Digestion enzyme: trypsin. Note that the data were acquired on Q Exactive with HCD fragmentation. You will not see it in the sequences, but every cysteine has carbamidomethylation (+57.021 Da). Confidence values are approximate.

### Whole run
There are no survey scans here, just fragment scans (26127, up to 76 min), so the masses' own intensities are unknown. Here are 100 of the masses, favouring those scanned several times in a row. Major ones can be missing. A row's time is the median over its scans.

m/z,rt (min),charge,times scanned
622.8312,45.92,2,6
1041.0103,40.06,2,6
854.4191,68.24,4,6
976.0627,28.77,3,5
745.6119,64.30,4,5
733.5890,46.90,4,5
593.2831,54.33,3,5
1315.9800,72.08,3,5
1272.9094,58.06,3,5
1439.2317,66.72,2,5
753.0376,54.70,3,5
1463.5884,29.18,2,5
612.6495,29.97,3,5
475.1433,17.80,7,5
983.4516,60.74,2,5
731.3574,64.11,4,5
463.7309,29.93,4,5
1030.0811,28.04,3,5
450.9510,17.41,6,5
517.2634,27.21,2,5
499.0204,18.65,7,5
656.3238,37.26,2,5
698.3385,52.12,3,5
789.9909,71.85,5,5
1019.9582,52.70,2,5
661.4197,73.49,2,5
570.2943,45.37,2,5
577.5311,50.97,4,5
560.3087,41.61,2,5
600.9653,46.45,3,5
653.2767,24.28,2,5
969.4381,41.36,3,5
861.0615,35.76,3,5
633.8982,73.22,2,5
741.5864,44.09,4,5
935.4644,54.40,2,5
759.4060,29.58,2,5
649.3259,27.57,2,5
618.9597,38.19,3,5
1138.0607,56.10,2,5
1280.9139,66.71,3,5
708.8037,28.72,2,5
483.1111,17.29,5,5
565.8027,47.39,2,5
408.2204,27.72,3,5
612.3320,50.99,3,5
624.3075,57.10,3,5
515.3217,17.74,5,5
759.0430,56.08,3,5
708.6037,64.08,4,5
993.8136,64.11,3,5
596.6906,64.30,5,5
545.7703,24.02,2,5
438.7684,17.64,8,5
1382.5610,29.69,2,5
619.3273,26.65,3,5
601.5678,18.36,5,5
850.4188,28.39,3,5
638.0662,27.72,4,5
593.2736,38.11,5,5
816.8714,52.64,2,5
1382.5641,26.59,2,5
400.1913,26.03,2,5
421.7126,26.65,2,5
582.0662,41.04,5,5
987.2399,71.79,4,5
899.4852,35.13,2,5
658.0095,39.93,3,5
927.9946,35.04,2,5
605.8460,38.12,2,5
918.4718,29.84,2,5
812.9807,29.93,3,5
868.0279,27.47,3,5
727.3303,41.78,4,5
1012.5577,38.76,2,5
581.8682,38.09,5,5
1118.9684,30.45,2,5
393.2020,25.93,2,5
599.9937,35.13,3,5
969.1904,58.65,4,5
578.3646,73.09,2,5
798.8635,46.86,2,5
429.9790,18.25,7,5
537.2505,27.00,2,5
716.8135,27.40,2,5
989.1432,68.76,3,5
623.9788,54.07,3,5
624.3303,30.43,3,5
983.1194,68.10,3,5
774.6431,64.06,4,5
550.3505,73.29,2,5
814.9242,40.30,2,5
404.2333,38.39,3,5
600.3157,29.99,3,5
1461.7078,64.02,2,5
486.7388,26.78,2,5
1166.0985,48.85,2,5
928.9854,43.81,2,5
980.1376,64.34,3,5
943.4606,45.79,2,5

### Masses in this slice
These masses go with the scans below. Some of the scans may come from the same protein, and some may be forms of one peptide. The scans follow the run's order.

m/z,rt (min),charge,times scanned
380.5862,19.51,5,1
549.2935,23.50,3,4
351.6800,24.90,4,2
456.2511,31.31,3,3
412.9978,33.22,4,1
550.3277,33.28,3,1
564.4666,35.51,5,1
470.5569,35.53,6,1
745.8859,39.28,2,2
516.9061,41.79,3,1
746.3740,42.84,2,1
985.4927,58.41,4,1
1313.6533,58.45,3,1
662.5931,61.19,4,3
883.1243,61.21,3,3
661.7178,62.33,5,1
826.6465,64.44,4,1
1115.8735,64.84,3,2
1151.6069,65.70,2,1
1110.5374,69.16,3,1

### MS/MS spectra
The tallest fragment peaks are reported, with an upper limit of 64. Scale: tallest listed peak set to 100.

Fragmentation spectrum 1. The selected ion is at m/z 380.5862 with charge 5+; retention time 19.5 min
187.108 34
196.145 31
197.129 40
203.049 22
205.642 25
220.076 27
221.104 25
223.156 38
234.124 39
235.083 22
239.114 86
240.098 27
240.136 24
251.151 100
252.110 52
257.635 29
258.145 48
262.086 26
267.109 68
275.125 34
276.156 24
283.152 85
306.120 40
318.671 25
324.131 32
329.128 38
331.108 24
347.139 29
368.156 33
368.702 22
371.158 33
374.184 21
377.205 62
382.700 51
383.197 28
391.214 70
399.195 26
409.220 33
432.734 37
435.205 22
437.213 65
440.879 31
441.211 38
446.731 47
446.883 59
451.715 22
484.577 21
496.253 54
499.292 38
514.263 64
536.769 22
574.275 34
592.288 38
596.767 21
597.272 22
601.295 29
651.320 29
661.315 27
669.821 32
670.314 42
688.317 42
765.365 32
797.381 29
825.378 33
Likeliest peptide: TCSVLHEGLHNHHTEK - 0.99
Interpreted peaks:
  257.64 y4²⁺
  258.15 y2-H2O
  262.09 b2
  276.16 y2
  306.12 internal HEG-H2O
  324.13 internal HEG
  329.13 internal CSV-H2O
  331.11 b3-H2O
  347.14 internal CSV
  368.16 internal HTE
  374.18 y6-H2O²⁺
  377.21 y3
  437.21 internal LHEG
  446.88 y11³⁺
  451.72 y7²⁺
  484.58 y12³⁺
  496.25 y4-H2O
  514.26 y4
  536.77 y9²⁺
  592.29 y10-H2O²⁺
  601.30 y10²⁺
  651.32 y5
  669.82 y11²⁺
  765.37 y6

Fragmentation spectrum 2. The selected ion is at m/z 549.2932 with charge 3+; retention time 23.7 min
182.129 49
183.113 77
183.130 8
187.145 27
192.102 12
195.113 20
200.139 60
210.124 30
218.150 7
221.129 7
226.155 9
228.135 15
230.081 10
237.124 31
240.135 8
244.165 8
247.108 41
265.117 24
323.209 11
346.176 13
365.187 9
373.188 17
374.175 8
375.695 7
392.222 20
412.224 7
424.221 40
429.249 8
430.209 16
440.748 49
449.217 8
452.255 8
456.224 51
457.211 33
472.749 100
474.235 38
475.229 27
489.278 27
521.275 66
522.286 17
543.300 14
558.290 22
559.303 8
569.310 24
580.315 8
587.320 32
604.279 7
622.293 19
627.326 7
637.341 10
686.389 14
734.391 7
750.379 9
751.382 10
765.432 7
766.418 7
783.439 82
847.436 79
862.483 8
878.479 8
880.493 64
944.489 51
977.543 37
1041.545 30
Likeliest peptide: QVYTIPPPKEQM[Oxidation]AK - 0.99
Interpreted peaks:
  195.11 internal PP
  200.14 a2
  210.12 b2-H2O
  218.15 y2
  226.16 internal PK
  228.14 b2
  237.12 internal YT-CO
  247.11 internal YT-H2O
  265.12 internal YT
  323.21 internal PPK
  365.19 y3
  373.19 b3-H2O
  374.18 b3-NH3
  375.70 y6²⁺
  392.22 y7-CH4SO²⁺
  424.22 y7²⁺
  429.25 y4-CH4SO
  440.75 y8-CH4SO²⁺
  452.26 internal PPKE
  472.75 y8²⁺
  474.24 b4-H2O
  489.28 y9-CH4SO²⁺
  521.28 y9²⁺
  558.29 y5-CH4SO
  580.32 internal PPKEQ
  587.32 b5-H2O
  604.28 y5-H2O
  622.29 y5
  686.39 y6-CH4SO
  750.38 y6
  783.44 y7-CH4SO
  847.44 y7
  878.48 b8-H2O
  880.49 y8-CH4SO
  944.49 y8
  977.54 y9-CH4SO
  1041.55 y9

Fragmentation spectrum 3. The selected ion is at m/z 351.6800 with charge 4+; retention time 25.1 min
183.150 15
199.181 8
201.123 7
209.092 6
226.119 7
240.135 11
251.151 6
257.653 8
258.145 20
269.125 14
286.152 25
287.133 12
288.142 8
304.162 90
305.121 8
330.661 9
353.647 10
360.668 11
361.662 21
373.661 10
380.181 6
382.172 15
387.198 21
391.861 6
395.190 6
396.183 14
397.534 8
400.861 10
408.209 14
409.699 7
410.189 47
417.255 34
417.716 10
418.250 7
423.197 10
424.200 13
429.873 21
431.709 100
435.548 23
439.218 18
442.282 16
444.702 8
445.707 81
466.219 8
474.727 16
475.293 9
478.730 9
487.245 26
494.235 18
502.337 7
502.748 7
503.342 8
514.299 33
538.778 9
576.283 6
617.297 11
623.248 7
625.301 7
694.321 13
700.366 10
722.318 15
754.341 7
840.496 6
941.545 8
Likeliest peptide: VNNKDLPAPIER with a calcium ion in place of two protons (+37.947 Da) (unlocalised) - 0.90
Interpreted peaks:
  257.65 y4²⁺
  286.15 y2-H2O
  287.13 y2-NH3
  304.16 y2
  305.12 b5²⁺
  361.66 b6²⁺
  397.53 y10³⁺
  410.19 b7²⁺
  435.55 y11³⁺
  445.71 b8²⁺
  466.22 y8-NH3²⁺
  474.73 y8²⁺
  494.24 b9²⁺
  514.30 y4
  538.78 y9²⁺
  694.32 a6
  722.32 b6

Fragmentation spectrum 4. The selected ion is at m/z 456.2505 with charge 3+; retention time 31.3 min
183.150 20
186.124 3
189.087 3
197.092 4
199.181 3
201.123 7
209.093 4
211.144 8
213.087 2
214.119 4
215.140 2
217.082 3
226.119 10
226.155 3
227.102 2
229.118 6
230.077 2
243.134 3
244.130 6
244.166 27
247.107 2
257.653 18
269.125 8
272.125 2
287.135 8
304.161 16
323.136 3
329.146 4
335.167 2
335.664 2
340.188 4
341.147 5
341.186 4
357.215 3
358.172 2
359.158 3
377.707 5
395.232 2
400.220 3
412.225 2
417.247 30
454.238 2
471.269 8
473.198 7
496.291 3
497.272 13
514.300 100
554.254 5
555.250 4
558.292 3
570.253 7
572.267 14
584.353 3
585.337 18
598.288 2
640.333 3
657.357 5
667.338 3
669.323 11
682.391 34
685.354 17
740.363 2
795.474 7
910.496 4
Relative to scan 3, the neutral mass is about 36.96 Da lighter. Recurring here: that scan's y2, y4 and y4²⁺. Moved by the same mass: scan 3's b6 to 685.35.
Likeliest peptide: VNN[Deamidated]KDLPAPIER - 0.95
Interpreted peaks:
  183.15 internal LP-CO
  186.12 a2
  197.09 b2-NH3
  201.12 internal DL-CO
  211.14 internal LP
  214.12 b2
  215.14 internal IE-CO
  229.12 internal DL
  230.08 internal NN[Deamidated]
  243.13 internal IE
  244.13 internal N[Deamidated]K
  257.65 y4²⁺
  287.14 y2-NH3
  304.16 y2
  329.15 b3
  340.19 internal PIE
  357.22 internal KDL
  358.17 internal NN[Deamidated]K
  359.16 internal N[Deamidated]KD
  400.22 y3-NH3
  417.25 y3
  473.20 internal NN[Deamidated]KD
  496.29 y4-H2O
  497.27 y4-NH3
  514.30 y4
  554.25 b5-H2O
  572.27 b5
  585.34 y5
  657.36 a6
  667.34 b6-H2O
  682.39 y6
  685.35 b6
  795.47 y7
  910.50 y8

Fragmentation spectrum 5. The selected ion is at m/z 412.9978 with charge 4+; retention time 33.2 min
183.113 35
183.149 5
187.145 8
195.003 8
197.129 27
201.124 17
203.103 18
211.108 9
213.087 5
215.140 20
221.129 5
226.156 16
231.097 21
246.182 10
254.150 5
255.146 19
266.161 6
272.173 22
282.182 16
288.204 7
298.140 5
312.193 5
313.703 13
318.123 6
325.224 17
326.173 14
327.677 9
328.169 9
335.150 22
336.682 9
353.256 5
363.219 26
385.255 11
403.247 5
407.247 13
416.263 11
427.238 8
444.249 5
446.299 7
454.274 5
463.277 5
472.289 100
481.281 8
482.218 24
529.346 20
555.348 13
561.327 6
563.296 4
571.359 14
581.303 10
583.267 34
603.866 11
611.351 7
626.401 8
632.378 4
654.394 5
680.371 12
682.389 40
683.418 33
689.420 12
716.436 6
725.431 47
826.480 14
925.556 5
Likeliest peptide: LTEVPALVHKDTVVK - 0.99
Interpreted peaks:
  187.15 a2
  197.13 b2-H2O
  215.14 b2
  246.18 y2
  326.17 b3-H2O
  446.30 y4
  454.27 y8-H2O²⁺
  463.28 y8²⁺
  561.33 y5
  603.87 y11²⁺
  689.42 y6
  826.48 y7
  925.56 y8

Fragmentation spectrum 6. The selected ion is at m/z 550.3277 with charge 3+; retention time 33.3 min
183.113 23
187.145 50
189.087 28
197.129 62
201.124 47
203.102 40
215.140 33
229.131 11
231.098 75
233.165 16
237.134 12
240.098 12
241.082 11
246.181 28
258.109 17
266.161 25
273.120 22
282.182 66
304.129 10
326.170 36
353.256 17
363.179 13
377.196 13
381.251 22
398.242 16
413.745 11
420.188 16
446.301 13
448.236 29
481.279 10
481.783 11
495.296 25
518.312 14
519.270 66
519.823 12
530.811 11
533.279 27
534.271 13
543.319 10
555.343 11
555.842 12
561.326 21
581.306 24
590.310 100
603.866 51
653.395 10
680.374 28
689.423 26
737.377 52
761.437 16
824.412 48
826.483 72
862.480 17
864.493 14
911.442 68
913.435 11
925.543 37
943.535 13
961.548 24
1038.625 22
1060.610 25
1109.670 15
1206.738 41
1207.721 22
Same neutral mass as scan 5, at another charge and at about the same time. Shared peaks include scan 5's b2, y2, y4, y5, y6, y7, y8 and y11²⁺.
Likeliest peptide: LTEVPALVHKDTVVK - 0.99
Interpreted peaks:
  187.15 a2
  197.13 b2-H2O
  215.14 b2
  246.18 y2
  282.18 internal PAL
  326.17 b3-H2O
  381.25 internal VPAL
  413.75 y7²⁺
  446.30 y4
  518.31 internal PALVH
  519.82 y9²⁺
  543.32 y5-H2O
  555.34 y10²⁺
  555.84 y10²⁺ isotope
  561.33 y5
  603.87 y11²⁺
  653.40 y12²⁺
  689.42 y6
  826.48 y7
  925.54 y8
  1038.63 y9
  1109.67 y10
  1206.74 y11

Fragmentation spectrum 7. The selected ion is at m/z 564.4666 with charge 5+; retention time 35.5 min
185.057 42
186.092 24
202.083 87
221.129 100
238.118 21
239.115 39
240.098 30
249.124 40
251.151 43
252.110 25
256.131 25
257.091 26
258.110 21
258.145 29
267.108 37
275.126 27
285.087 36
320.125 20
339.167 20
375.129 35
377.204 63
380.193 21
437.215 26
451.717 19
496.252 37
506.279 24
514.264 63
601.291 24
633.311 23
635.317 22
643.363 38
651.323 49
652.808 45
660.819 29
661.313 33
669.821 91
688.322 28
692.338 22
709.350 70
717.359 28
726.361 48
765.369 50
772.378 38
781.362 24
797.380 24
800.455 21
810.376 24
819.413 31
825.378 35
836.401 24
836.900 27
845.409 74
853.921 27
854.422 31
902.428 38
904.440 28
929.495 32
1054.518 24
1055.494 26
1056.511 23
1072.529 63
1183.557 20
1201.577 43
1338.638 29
Compared with scan 1, the neutral mass is about 919.40 Da heavier. Shared peaks include scan 1's y3, y4, y5, y6, y7²⁺, y10²⁺ and y11²⁺.
Likeliest peptide: NWEAGNTFTCSVLHEGLHNHHTEK - 0.90
Interpreted peaks:
  239.12 internal HT
  240.10 internal EAG-H2O
  249.12 y4-NH3²⁺
  251.15 internal LH
  252.11 internal HN
  258.11 internal EAG
  258.15 y2-H2O
  267.11 internal HE
  275.13 internal HH
  377.20 y3
  380.19 internal LHE
  437.22 internal LHEG
  451.72 y7²⁺
  496.25 y4-H2O
  514.26 y4
  601.29 y10²⁺
  633.31 y5-H2O
  651.32 y5
  660.82 y11-H2O²⁺
  661.31 y11-NH3²⁺
  669.82 y11²⁺
  717.36 y12-H2O²⁺
  726.36 y12²⁺
  765.37 y6
  819.41 y14²⁺
  902.43 y7
  1054.52 y9-H2O
  1072.53 y9
  1183.56 y10-H2O
  1201.58 y10
  1338.64 y11

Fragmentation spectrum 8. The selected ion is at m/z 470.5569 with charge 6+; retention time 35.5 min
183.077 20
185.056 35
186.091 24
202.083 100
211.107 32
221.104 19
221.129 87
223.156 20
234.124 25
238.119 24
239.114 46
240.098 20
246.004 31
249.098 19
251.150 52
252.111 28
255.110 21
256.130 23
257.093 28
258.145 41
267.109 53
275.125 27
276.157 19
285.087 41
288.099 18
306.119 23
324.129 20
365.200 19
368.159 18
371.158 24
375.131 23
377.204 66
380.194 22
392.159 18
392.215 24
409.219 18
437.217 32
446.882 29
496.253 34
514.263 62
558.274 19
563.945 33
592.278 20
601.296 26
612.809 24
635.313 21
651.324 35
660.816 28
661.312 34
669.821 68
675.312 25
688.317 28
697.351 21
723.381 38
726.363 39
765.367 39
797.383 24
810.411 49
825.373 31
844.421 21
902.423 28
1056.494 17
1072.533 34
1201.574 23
Same neutral mass as scan 7, in a different charge state and at about the same time. Shared peaks include scan 7's y5, y6, y7, y9, y10, y10²⁺, y11²⁺ and y12²⁺.
Likeliest peptide: NWEAGNTFTCSVLHEGLHNHHTEK - 0.90
Interpreted peaks:
  258.15 y2-H2O
  276.16 y2
  306.12 internal HEG-H2O
  324.13 internal HEG
  368.16 internal HTE
  377.20 y3
  380.19 internal LHE
  437.22 internal LHEG
  446.88 y11³⁺
  496.25 y4-H2O
  514.26 y4
  601.30 y10²⁺
  651.32 y5
  660.82 y11-H2O²⁺
  661.31 y11-NH3²⁺
  669.82 y11²⁺
  726.36 y12²⁺
  765.37 y6
  810.41 y14-H2O²⁺
  902.42 y7
  1072.53 y9
  1201.57 y10

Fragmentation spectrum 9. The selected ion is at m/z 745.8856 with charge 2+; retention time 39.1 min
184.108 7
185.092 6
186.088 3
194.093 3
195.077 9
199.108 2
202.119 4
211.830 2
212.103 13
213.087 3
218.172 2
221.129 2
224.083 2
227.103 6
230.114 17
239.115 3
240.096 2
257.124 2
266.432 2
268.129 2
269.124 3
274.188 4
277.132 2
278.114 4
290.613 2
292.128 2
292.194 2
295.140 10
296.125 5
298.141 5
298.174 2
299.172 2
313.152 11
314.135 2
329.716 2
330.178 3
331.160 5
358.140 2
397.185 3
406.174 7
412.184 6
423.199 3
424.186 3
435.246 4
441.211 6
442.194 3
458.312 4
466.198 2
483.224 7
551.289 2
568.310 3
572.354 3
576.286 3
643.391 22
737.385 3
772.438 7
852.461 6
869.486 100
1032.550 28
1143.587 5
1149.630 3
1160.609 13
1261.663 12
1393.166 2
Likeliest peptide: QTTQYPEANALVR - 0.99
Interpreted peaks:
  186.09 internal AN
  199.11 internal PE-CO
  202.12 a2
  212.10 b2-H2O
  213.09 b2-NH3
  227.10 internal PE
  230.11 b2
  257.12 internal ANA
  274.19 y2
  292.13 internal QY
  298.14 internal PEA
  299.17 internal NAL
  313.15 b3-H2O
  314.14 b3-NH3
  331.16 b3
  412.18 internal PEAN
  435.25 y8²⁺
  441.21 b4-H2O
  442.19 b4-NH3
  458.31 y4
  483.22 internal PEANA
  572.35 y5
  643.39 y6
  772.44 y7
  852.46 y8-NH3
  869.49 y8
  1032.55 y9
  1143.59 y10-NH3
  1160.61 y10
  1261.66 y11

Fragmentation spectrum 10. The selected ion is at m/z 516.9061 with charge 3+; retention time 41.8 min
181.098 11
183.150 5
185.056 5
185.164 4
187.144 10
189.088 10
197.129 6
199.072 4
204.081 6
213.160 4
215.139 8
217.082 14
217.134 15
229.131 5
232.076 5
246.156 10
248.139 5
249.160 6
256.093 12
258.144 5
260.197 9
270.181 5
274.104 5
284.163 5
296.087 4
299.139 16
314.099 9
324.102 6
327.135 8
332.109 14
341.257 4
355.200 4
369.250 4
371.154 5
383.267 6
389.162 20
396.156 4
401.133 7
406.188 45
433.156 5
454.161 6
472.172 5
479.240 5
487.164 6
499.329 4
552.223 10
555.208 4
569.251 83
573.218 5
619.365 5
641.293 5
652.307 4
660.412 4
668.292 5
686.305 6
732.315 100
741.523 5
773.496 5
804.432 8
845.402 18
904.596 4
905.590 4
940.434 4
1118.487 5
Likeliest peptide: LTSEDSAIYYCAR - 0.95
Interpreted peaks:
  187.14 a2
  189.09 internal TS
  197.13 b2-H2O
  199.07 internal SE-H2O
  204.08 internal CA-CO
  215.14 b2
  217.08 internal SE
  229.13 y2-NH3
  232.08 internal CA
  246.16 y2
  256.09 internal DSA-H2O
  274.10 internal DSA
  284.16 b3-H2O
  299.14 internal YY-CO
  314.10 internal SED-H2O
  324.10 internal YC
  327.14 internal YY
  332.11 internal SED
  389.16 y3-NH3
  406.19 y3
  433.16 internal TSED
  487.16 internal YYC
  552.22 y4-NH3
  569.25 y4
  686.31 b7-H2O
  732.32 y5
  845.40 y6
  1118.49 y9

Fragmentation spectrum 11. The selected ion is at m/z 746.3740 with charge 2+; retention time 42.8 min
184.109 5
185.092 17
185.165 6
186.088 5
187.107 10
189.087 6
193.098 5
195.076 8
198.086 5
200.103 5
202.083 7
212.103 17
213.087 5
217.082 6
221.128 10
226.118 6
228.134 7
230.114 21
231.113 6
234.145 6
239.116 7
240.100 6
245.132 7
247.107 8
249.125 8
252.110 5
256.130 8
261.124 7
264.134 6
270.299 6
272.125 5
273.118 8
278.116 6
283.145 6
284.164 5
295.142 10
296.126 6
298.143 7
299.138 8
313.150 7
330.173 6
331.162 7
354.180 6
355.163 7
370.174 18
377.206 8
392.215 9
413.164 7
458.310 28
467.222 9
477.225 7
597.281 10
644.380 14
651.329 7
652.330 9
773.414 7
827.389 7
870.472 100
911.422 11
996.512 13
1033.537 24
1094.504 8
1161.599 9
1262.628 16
Against scan 9, the neutral mass is about 0.98 Da heavier. The peaks in common include scan 9's b2, b3 and y4. Shifted by that mass: that scan's y6 to 644.38, y7 to 773.41, y8 to 870.47, y9 to 1033.54, y10 to 1161.60.
Likeliest peptide: QTTQYPEAN[Deamidated]ALVR - 0.98
Interpreted peaks:
  212.10 b2-H2O
  213.09 b2-NH3
  230.11 b2
  298.14 internal PEA
  313.15 b3-H2O
  331.16 b3
  458.31 y4
  644.38 y6
  773.41 y7
  870.47 y8
  1033.54 y9
  1161.60 y10
  1262.63 y11

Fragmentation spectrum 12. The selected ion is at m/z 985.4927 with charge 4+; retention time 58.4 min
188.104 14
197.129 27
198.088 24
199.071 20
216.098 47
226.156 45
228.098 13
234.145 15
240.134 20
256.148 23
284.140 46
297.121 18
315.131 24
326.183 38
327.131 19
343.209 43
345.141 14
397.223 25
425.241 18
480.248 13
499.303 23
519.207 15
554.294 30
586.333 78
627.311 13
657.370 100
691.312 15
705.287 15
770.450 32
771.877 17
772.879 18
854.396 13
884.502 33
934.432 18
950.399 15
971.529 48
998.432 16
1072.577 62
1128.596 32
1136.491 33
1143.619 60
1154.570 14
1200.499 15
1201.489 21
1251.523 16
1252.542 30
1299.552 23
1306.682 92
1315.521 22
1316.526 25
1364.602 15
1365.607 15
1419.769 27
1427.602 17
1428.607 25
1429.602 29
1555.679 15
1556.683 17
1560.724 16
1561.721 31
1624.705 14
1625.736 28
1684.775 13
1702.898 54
Likeliest peptide: ASSSVSYMHWYQQKPGSSPKPWIYATSNLASGVPAR - 0.99
Interpreted peaks:
  197.13 internal VP
  226.16 internal KP
  228.10 b3-H2O
  284.14 internal PW
  315.13 b4-H2O
  326.18 y3-NH3
  343.21 y3
  397.22 internal PWI
  499.30 y5
  519.21 internal SYMH
  554.29 internal PGSSPK
  586.33 y6
  657.37 y7
  770.45 y8
  884.50 y9
  950.40 b9
  971.53 y10
  1072.58 y11
  1128.60 y22²⁺
  1136.49 b10
  1143.62 y12
  1299.55 b11
  1306.68 y13
  1419.77 y14
  1427.60 b12
  1555.68 b13
  1556.68 b13 isotope
  1702.90 y16
Probably mixed in: NTEPVLDSDGSYFM[Oxidation]YSK, 2+, precursor 984.94. Ions: b2 216.10, y2 234.15, b3 345.14, y5 691.31, y8 998.43, y10 1200.50, y11 1315.52, y12 1428.61

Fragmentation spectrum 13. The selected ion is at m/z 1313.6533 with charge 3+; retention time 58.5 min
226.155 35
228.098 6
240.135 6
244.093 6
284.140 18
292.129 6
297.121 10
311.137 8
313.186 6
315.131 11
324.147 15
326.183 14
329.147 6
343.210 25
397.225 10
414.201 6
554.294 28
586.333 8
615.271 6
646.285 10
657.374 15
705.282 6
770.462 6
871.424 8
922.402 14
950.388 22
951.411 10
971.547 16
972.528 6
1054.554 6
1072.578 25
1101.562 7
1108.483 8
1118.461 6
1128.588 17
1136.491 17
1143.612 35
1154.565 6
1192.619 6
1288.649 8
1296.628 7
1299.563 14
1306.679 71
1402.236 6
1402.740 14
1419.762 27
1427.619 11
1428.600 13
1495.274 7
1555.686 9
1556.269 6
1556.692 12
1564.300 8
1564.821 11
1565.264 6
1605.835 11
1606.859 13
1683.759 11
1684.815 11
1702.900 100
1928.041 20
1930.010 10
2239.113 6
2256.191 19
Same neutral mass as scan 12, in a different charge state and at about the same time. Recurring here: that scan's y7, y8, y11, y12, y13, y14, y16 and y22²⁺.
Likeliest peptide: ASSSVSYMHWYQQKPGSSPKPWIYATSNLASGVPAR - 0.90
Interpreted peaks:
  226.16 internal KP
  228.10 b3-H2O
  284.14 internal PW
  292.13 internal YQ
  313.19 internal SPK
  315.13 b4-H2O
  324.15 internal HW
  326.18 y3-NH3
  329.15 internal PGSS
  343.21 y3
  397.23 internal PWI
  414.20 b5-H2O
  554.29 internal PGSSPK
  586.33 y6
  615.27 internal HWYQ
  657.37 y7
  770.46 y8
  950.39 b9
  1054.55 y11-H2O
  1072.58 y11
  1118.46 b10-H2O
  1128.59 y22²⁺
  1136.49 b10
  1143.61 y12
  1288.65 y13-H2O
  1299.56 b11
  1306.68 y13
  1402.24 y26²⁺
  1402.74 y14-NH3
  1419.76 y14
  1427.62 b12
  1495.27 y27²⁺
  1555.69 b13
  1556.69 b13 isotope
  1605.84 y15
  1683.76 b14
  1702.90 y16
  1928.04 y18
  2256.19 y22

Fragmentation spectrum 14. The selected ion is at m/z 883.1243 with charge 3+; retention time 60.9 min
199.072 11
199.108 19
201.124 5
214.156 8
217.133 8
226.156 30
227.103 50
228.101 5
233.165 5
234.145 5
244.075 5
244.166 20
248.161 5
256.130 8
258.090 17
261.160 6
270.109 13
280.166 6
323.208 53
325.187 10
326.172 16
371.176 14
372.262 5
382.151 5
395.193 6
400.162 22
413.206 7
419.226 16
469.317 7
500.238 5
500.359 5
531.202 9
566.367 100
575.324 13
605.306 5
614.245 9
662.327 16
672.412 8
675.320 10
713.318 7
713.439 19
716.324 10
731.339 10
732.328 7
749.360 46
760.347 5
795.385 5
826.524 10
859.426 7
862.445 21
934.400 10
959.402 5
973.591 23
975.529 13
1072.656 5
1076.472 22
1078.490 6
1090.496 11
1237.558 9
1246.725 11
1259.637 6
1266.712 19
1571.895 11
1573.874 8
Likeliest peptide: GCKPCICTVPEVSSVFIFPPKPK - 0.99
Interpreted peaks:
  226.16 y2-H2O
  244.17 y2
  323.21 internal PPK
  326.17 internal VPE
  371.18 internal PCI
  372.26 y3
  413.21 internal PEVS
  469.32 y4
  500.24 internal PEVSS
  566.37 y5
  713.44 y6
  716.32 b6
  826.52 y7
  959.40 b8-H2O
  973.59 y8
  1072.66 y9
  1076.47 b9
  1246.73 y11
  1571.90 y14

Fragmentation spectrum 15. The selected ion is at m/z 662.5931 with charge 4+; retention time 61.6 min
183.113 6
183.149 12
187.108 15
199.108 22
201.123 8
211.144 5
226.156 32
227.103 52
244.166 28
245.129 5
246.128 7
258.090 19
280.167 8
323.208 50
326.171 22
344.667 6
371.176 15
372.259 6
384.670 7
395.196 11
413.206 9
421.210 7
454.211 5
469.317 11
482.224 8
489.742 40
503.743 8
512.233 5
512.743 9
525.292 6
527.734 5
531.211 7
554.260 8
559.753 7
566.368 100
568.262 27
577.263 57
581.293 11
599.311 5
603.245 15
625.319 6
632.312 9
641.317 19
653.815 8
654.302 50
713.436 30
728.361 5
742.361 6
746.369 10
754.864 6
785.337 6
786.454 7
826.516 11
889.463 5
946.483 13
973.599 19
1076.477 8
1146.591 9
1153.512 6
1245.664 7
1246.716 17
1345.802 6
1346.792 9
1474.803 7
The same neutral mass as scan 14, at another charge. The peaks in common include scan 14's y2, y3, y4, y5, y6, y7, y8 and y11.
Likeliest peptide: GCKPCICTVPEVSSVFIFPPKPK - 0.99
Interpreted peaks:
  226.16 y2-H2O
  244.17 y2
  323.21 internal PPK
  326.17 internal VPE
  371.18 internal PCI
  372.26 y3
  413.21 internal PEVS
  421.21 internal SSVF
  469.32 y4
  531.21 internal PCIC
  566.37 y5
  603.25 b5
  713.44 y6
  786.45 y14²⁺
  826.52 y7
  973.60 y8
  1076.48 b9
  1246.72 y11
  1345.80 y12
  1474.80 y13

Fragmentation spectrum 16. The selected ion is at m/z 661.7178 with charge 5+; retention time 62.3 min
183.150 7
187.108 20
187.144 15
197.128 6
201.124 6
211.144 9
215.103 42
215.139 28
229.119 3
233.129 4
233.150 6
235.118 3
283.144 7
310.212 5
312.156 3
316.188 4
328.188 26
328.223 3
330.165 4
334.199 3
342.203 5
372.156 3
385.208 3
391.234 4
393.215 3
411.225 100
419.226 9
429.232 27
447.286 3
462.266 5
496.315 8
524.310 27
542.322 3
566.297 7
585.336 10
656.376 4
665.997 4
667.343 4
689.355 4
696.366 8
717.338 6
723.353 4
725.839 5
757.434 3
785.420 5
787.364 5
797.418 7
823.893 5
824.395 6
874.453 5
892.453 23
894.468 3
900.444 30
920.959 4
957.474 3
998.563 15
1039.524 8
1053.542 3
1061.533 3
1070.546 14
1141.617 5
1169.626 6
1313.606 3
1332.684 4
Likeliest peptide: ISRVEAEDLGVYYCWQGTHFPQTFGGGTK via the M+1 peak - 0.85
Interpreted peaks:
  201.12 b2
  385.21 internal DLGV
  393.22 b7²⁺
  419.23 y5
  566.30 y6
  585.34 b5
  656.38 b6
  667.34 y7
  723.35 y14-NH3²⁺
  785.42 b7
  874.45 y9-H2O
  892.45 y9
  900.44 b8
  1039.52 y10
  1070.55 b10
  1141.62 a11
  1169.63 b11
  1332.68 b12

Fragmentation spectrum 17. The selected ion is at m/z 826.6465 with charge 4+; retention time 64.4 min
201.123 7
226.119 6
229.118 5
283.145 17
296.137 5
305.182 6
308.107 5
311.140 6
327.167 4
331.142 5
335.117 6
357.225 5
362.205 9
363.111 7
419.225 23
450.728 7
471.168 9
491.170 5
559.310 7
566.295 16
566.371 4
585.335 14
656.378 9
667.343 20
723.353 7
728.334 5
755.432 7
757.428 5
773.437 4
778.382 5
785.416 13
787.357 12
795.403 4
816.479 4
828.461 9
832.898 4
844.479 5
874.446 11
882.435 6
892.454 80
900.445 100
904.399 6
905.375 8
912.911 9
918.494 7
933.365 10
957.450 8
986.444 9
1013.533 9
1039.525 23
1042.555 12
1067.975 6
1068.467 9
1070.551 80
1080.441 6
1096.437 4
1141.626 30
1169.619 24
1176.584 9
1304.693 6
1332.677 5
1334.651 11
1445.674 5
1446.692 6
Likeliest peptide: ISRVEAEDLGVYYCWQGTHFPQTFGGGTK - 0.99
Interpreted peaks:
  201.12 b2
  226.12 internal PQ
  229.12 internal VE
  296.14 internal GTH
  305.18 y3
  327.17 internal PQT
  357.23 b3
  362.21 y4
  419.23 y5
  450.73 b8²⁺
  566.30 y6
  585.34 b5
  656.38 b6
  667.34 y7
  723.35 y14-NH3²⁺
  778.38 y8-NH3
  785.42 b7
  795.40 y8
  874.45 y9-H2O
  882.44 b8-H2O
  892.45 y9
  900.45 b8
  912.91 b15-NH3²⁺
  986.44 y17²⁺
  1013.53 b9
  1039.53 y10
  1042.56 a10
  1067.98 y18²⁺
  1070.55 b10
  1141.63 a11
  1169.62 b11
  1176.58 y11
  1304.69 a12
  1332.68 b12
  1334.65 y13
  1445.67 y14-NH3

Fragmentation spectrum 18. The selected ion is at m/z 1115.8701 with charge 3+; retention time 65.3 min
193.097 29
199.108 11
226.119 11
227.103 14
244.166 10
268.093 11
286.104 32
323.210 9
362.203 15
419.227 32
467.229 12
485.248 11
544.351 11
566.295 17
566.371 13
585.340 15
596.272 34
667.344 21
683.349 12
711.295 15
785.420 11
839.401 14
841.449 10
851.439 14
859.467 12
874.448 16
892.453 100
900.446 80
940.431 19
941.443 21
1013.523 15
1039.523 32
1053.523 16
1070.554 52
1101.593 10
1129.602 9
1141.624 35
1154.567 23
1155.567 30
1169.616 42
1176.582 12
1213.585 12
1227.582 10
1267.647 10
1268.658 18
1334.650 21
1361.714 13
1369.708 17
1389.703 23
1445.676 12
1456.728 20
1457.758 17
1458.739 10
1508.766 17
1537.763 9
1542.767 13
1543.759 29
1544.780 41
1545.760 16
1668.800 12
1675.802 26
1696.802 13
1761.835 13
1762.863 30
Likeliest peptide: unassigned

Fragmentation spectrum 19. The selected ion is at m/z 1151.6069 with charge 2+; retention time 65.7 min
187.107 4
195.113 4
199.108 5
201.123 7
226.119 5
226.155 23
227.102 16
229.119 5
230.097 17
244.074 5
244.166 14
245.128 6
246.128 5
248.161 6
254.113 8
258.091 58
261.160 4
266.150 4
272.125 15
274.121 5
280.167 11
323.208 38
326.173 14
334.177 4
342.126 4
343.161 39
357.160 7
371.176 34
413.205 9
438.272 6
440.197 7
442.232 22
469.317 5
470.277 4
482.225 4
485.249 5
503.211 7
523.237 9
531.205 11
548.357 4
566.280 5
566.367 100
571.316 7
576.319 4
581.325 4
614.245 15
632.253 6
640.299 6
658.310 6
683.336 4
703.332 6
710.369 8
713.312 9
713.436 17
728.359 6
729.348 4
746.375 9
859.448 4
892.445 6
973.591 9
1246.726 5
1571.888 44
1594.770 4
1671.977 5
Compared with scan 15, this peptide measures about 345.14 Da lighter. Shared peaks include scan 15's y2, y4, y5, y6, y8 and y11.
Likeliest peptide: PCICTVPEVSSVFIFPPKPK - 0.99
Interpreted peaks:
  187.11 internal VS
  195.11 internal PP
  199.11 internal PE-CO
  201.12 internal TV
  226.16 y2-H2O
  227.10 internal PE
  229.12 internal EV
  230.10 a2
  244.17 y2
  245.13 internal FP
  246.13 internal CI-CO
  258.09 b2
  261.16 internal FI
  274.12 internal CI
  323.21 internal PPK
  326.17 internal VPE
  334.18 internal SVF
  371.18 b3
  413.21 internal PEVS
  469.32 y4
  470.28 internal FPPK
  503.21 a4
  531.21 b4
  566.37 y5
  614.25 b5-H2O
  632.25 b5
  713.31 b6-H2O
  713.44 y6
  973.59 y8
  1246.73 y11
  1571.89 y14

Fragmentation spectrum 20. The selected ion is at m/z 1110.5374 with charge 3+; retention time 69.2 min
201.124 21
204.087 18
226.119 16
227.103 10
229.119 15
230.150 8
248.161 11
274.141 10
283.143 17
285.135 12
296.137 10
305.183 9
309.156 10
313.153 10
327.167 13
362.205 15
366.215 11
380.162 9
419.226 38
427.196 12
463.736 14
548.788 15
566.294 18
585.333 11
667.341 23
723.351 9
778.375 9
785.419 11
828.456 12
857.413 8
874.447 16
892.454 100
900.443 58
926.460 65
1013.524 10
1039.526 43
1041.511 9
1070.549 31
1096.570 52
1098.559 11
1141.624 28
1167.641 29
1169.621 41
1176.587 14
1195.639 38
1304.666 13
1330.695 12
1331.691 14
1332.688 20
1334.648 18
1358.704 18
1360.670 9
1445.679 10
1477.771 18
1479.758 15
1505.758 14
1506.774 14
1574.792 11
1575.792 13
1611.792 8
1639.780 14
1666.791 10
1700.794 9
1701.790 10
Likeliest peptide: no confident match

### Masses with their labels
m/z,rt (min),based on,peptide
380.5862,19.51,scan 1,TCSVLHEGLHNHHTEK
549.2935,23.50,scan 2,QVYTIPPPKEQM[Oxidation]AK
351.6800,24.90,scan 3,"VNNKDLPAPIER, carrying a calcium ion in place of two protons (+37.947 Da) at an undetermined site"
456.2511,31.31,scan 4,VNN[Deamidated]KDLPAPIER
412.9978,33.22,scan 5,LTEVPALVHKDTVVK
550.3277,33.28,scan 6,LTEVPALVHKDTVVK
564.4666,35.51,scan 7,NWEAGNTFTCSVLHEGLHNHHTEK
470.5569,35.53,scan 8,NWEAGNTFTCSVLHEGLHNHHTEK
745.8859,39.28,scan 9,QTTQYPEANALVR
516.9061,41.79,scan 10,LTSEDSAIYYCAR
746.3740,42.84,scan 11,QTTQYPEAN[Deamidated]ALVR
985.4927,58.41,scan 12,ASSSVSYMHWYQQKPGSSPKPWIYATSNLASGVPAR
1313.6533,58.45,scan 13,ASSSVSYMHWYQQKPGSSPKPWIYATSNLASGVPAR
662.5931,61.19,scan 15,GCKPCICTVPEVSSVFIFPPKPK
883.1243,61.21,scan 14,GCKPCICTVPEVSSVFIFPPKPK
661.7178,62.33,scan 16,ISRVEAEDLGVYYCWQGTHFPQTFGGGTK via the M+1 peak
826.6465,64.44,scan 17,ISRVEAEDLGVYYCWQGTHFPQTFGGGTK
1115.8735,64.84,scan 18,no label
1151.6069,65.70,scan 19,PCICTVPEVSSVFIFPPKPK
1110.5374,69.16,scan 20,no label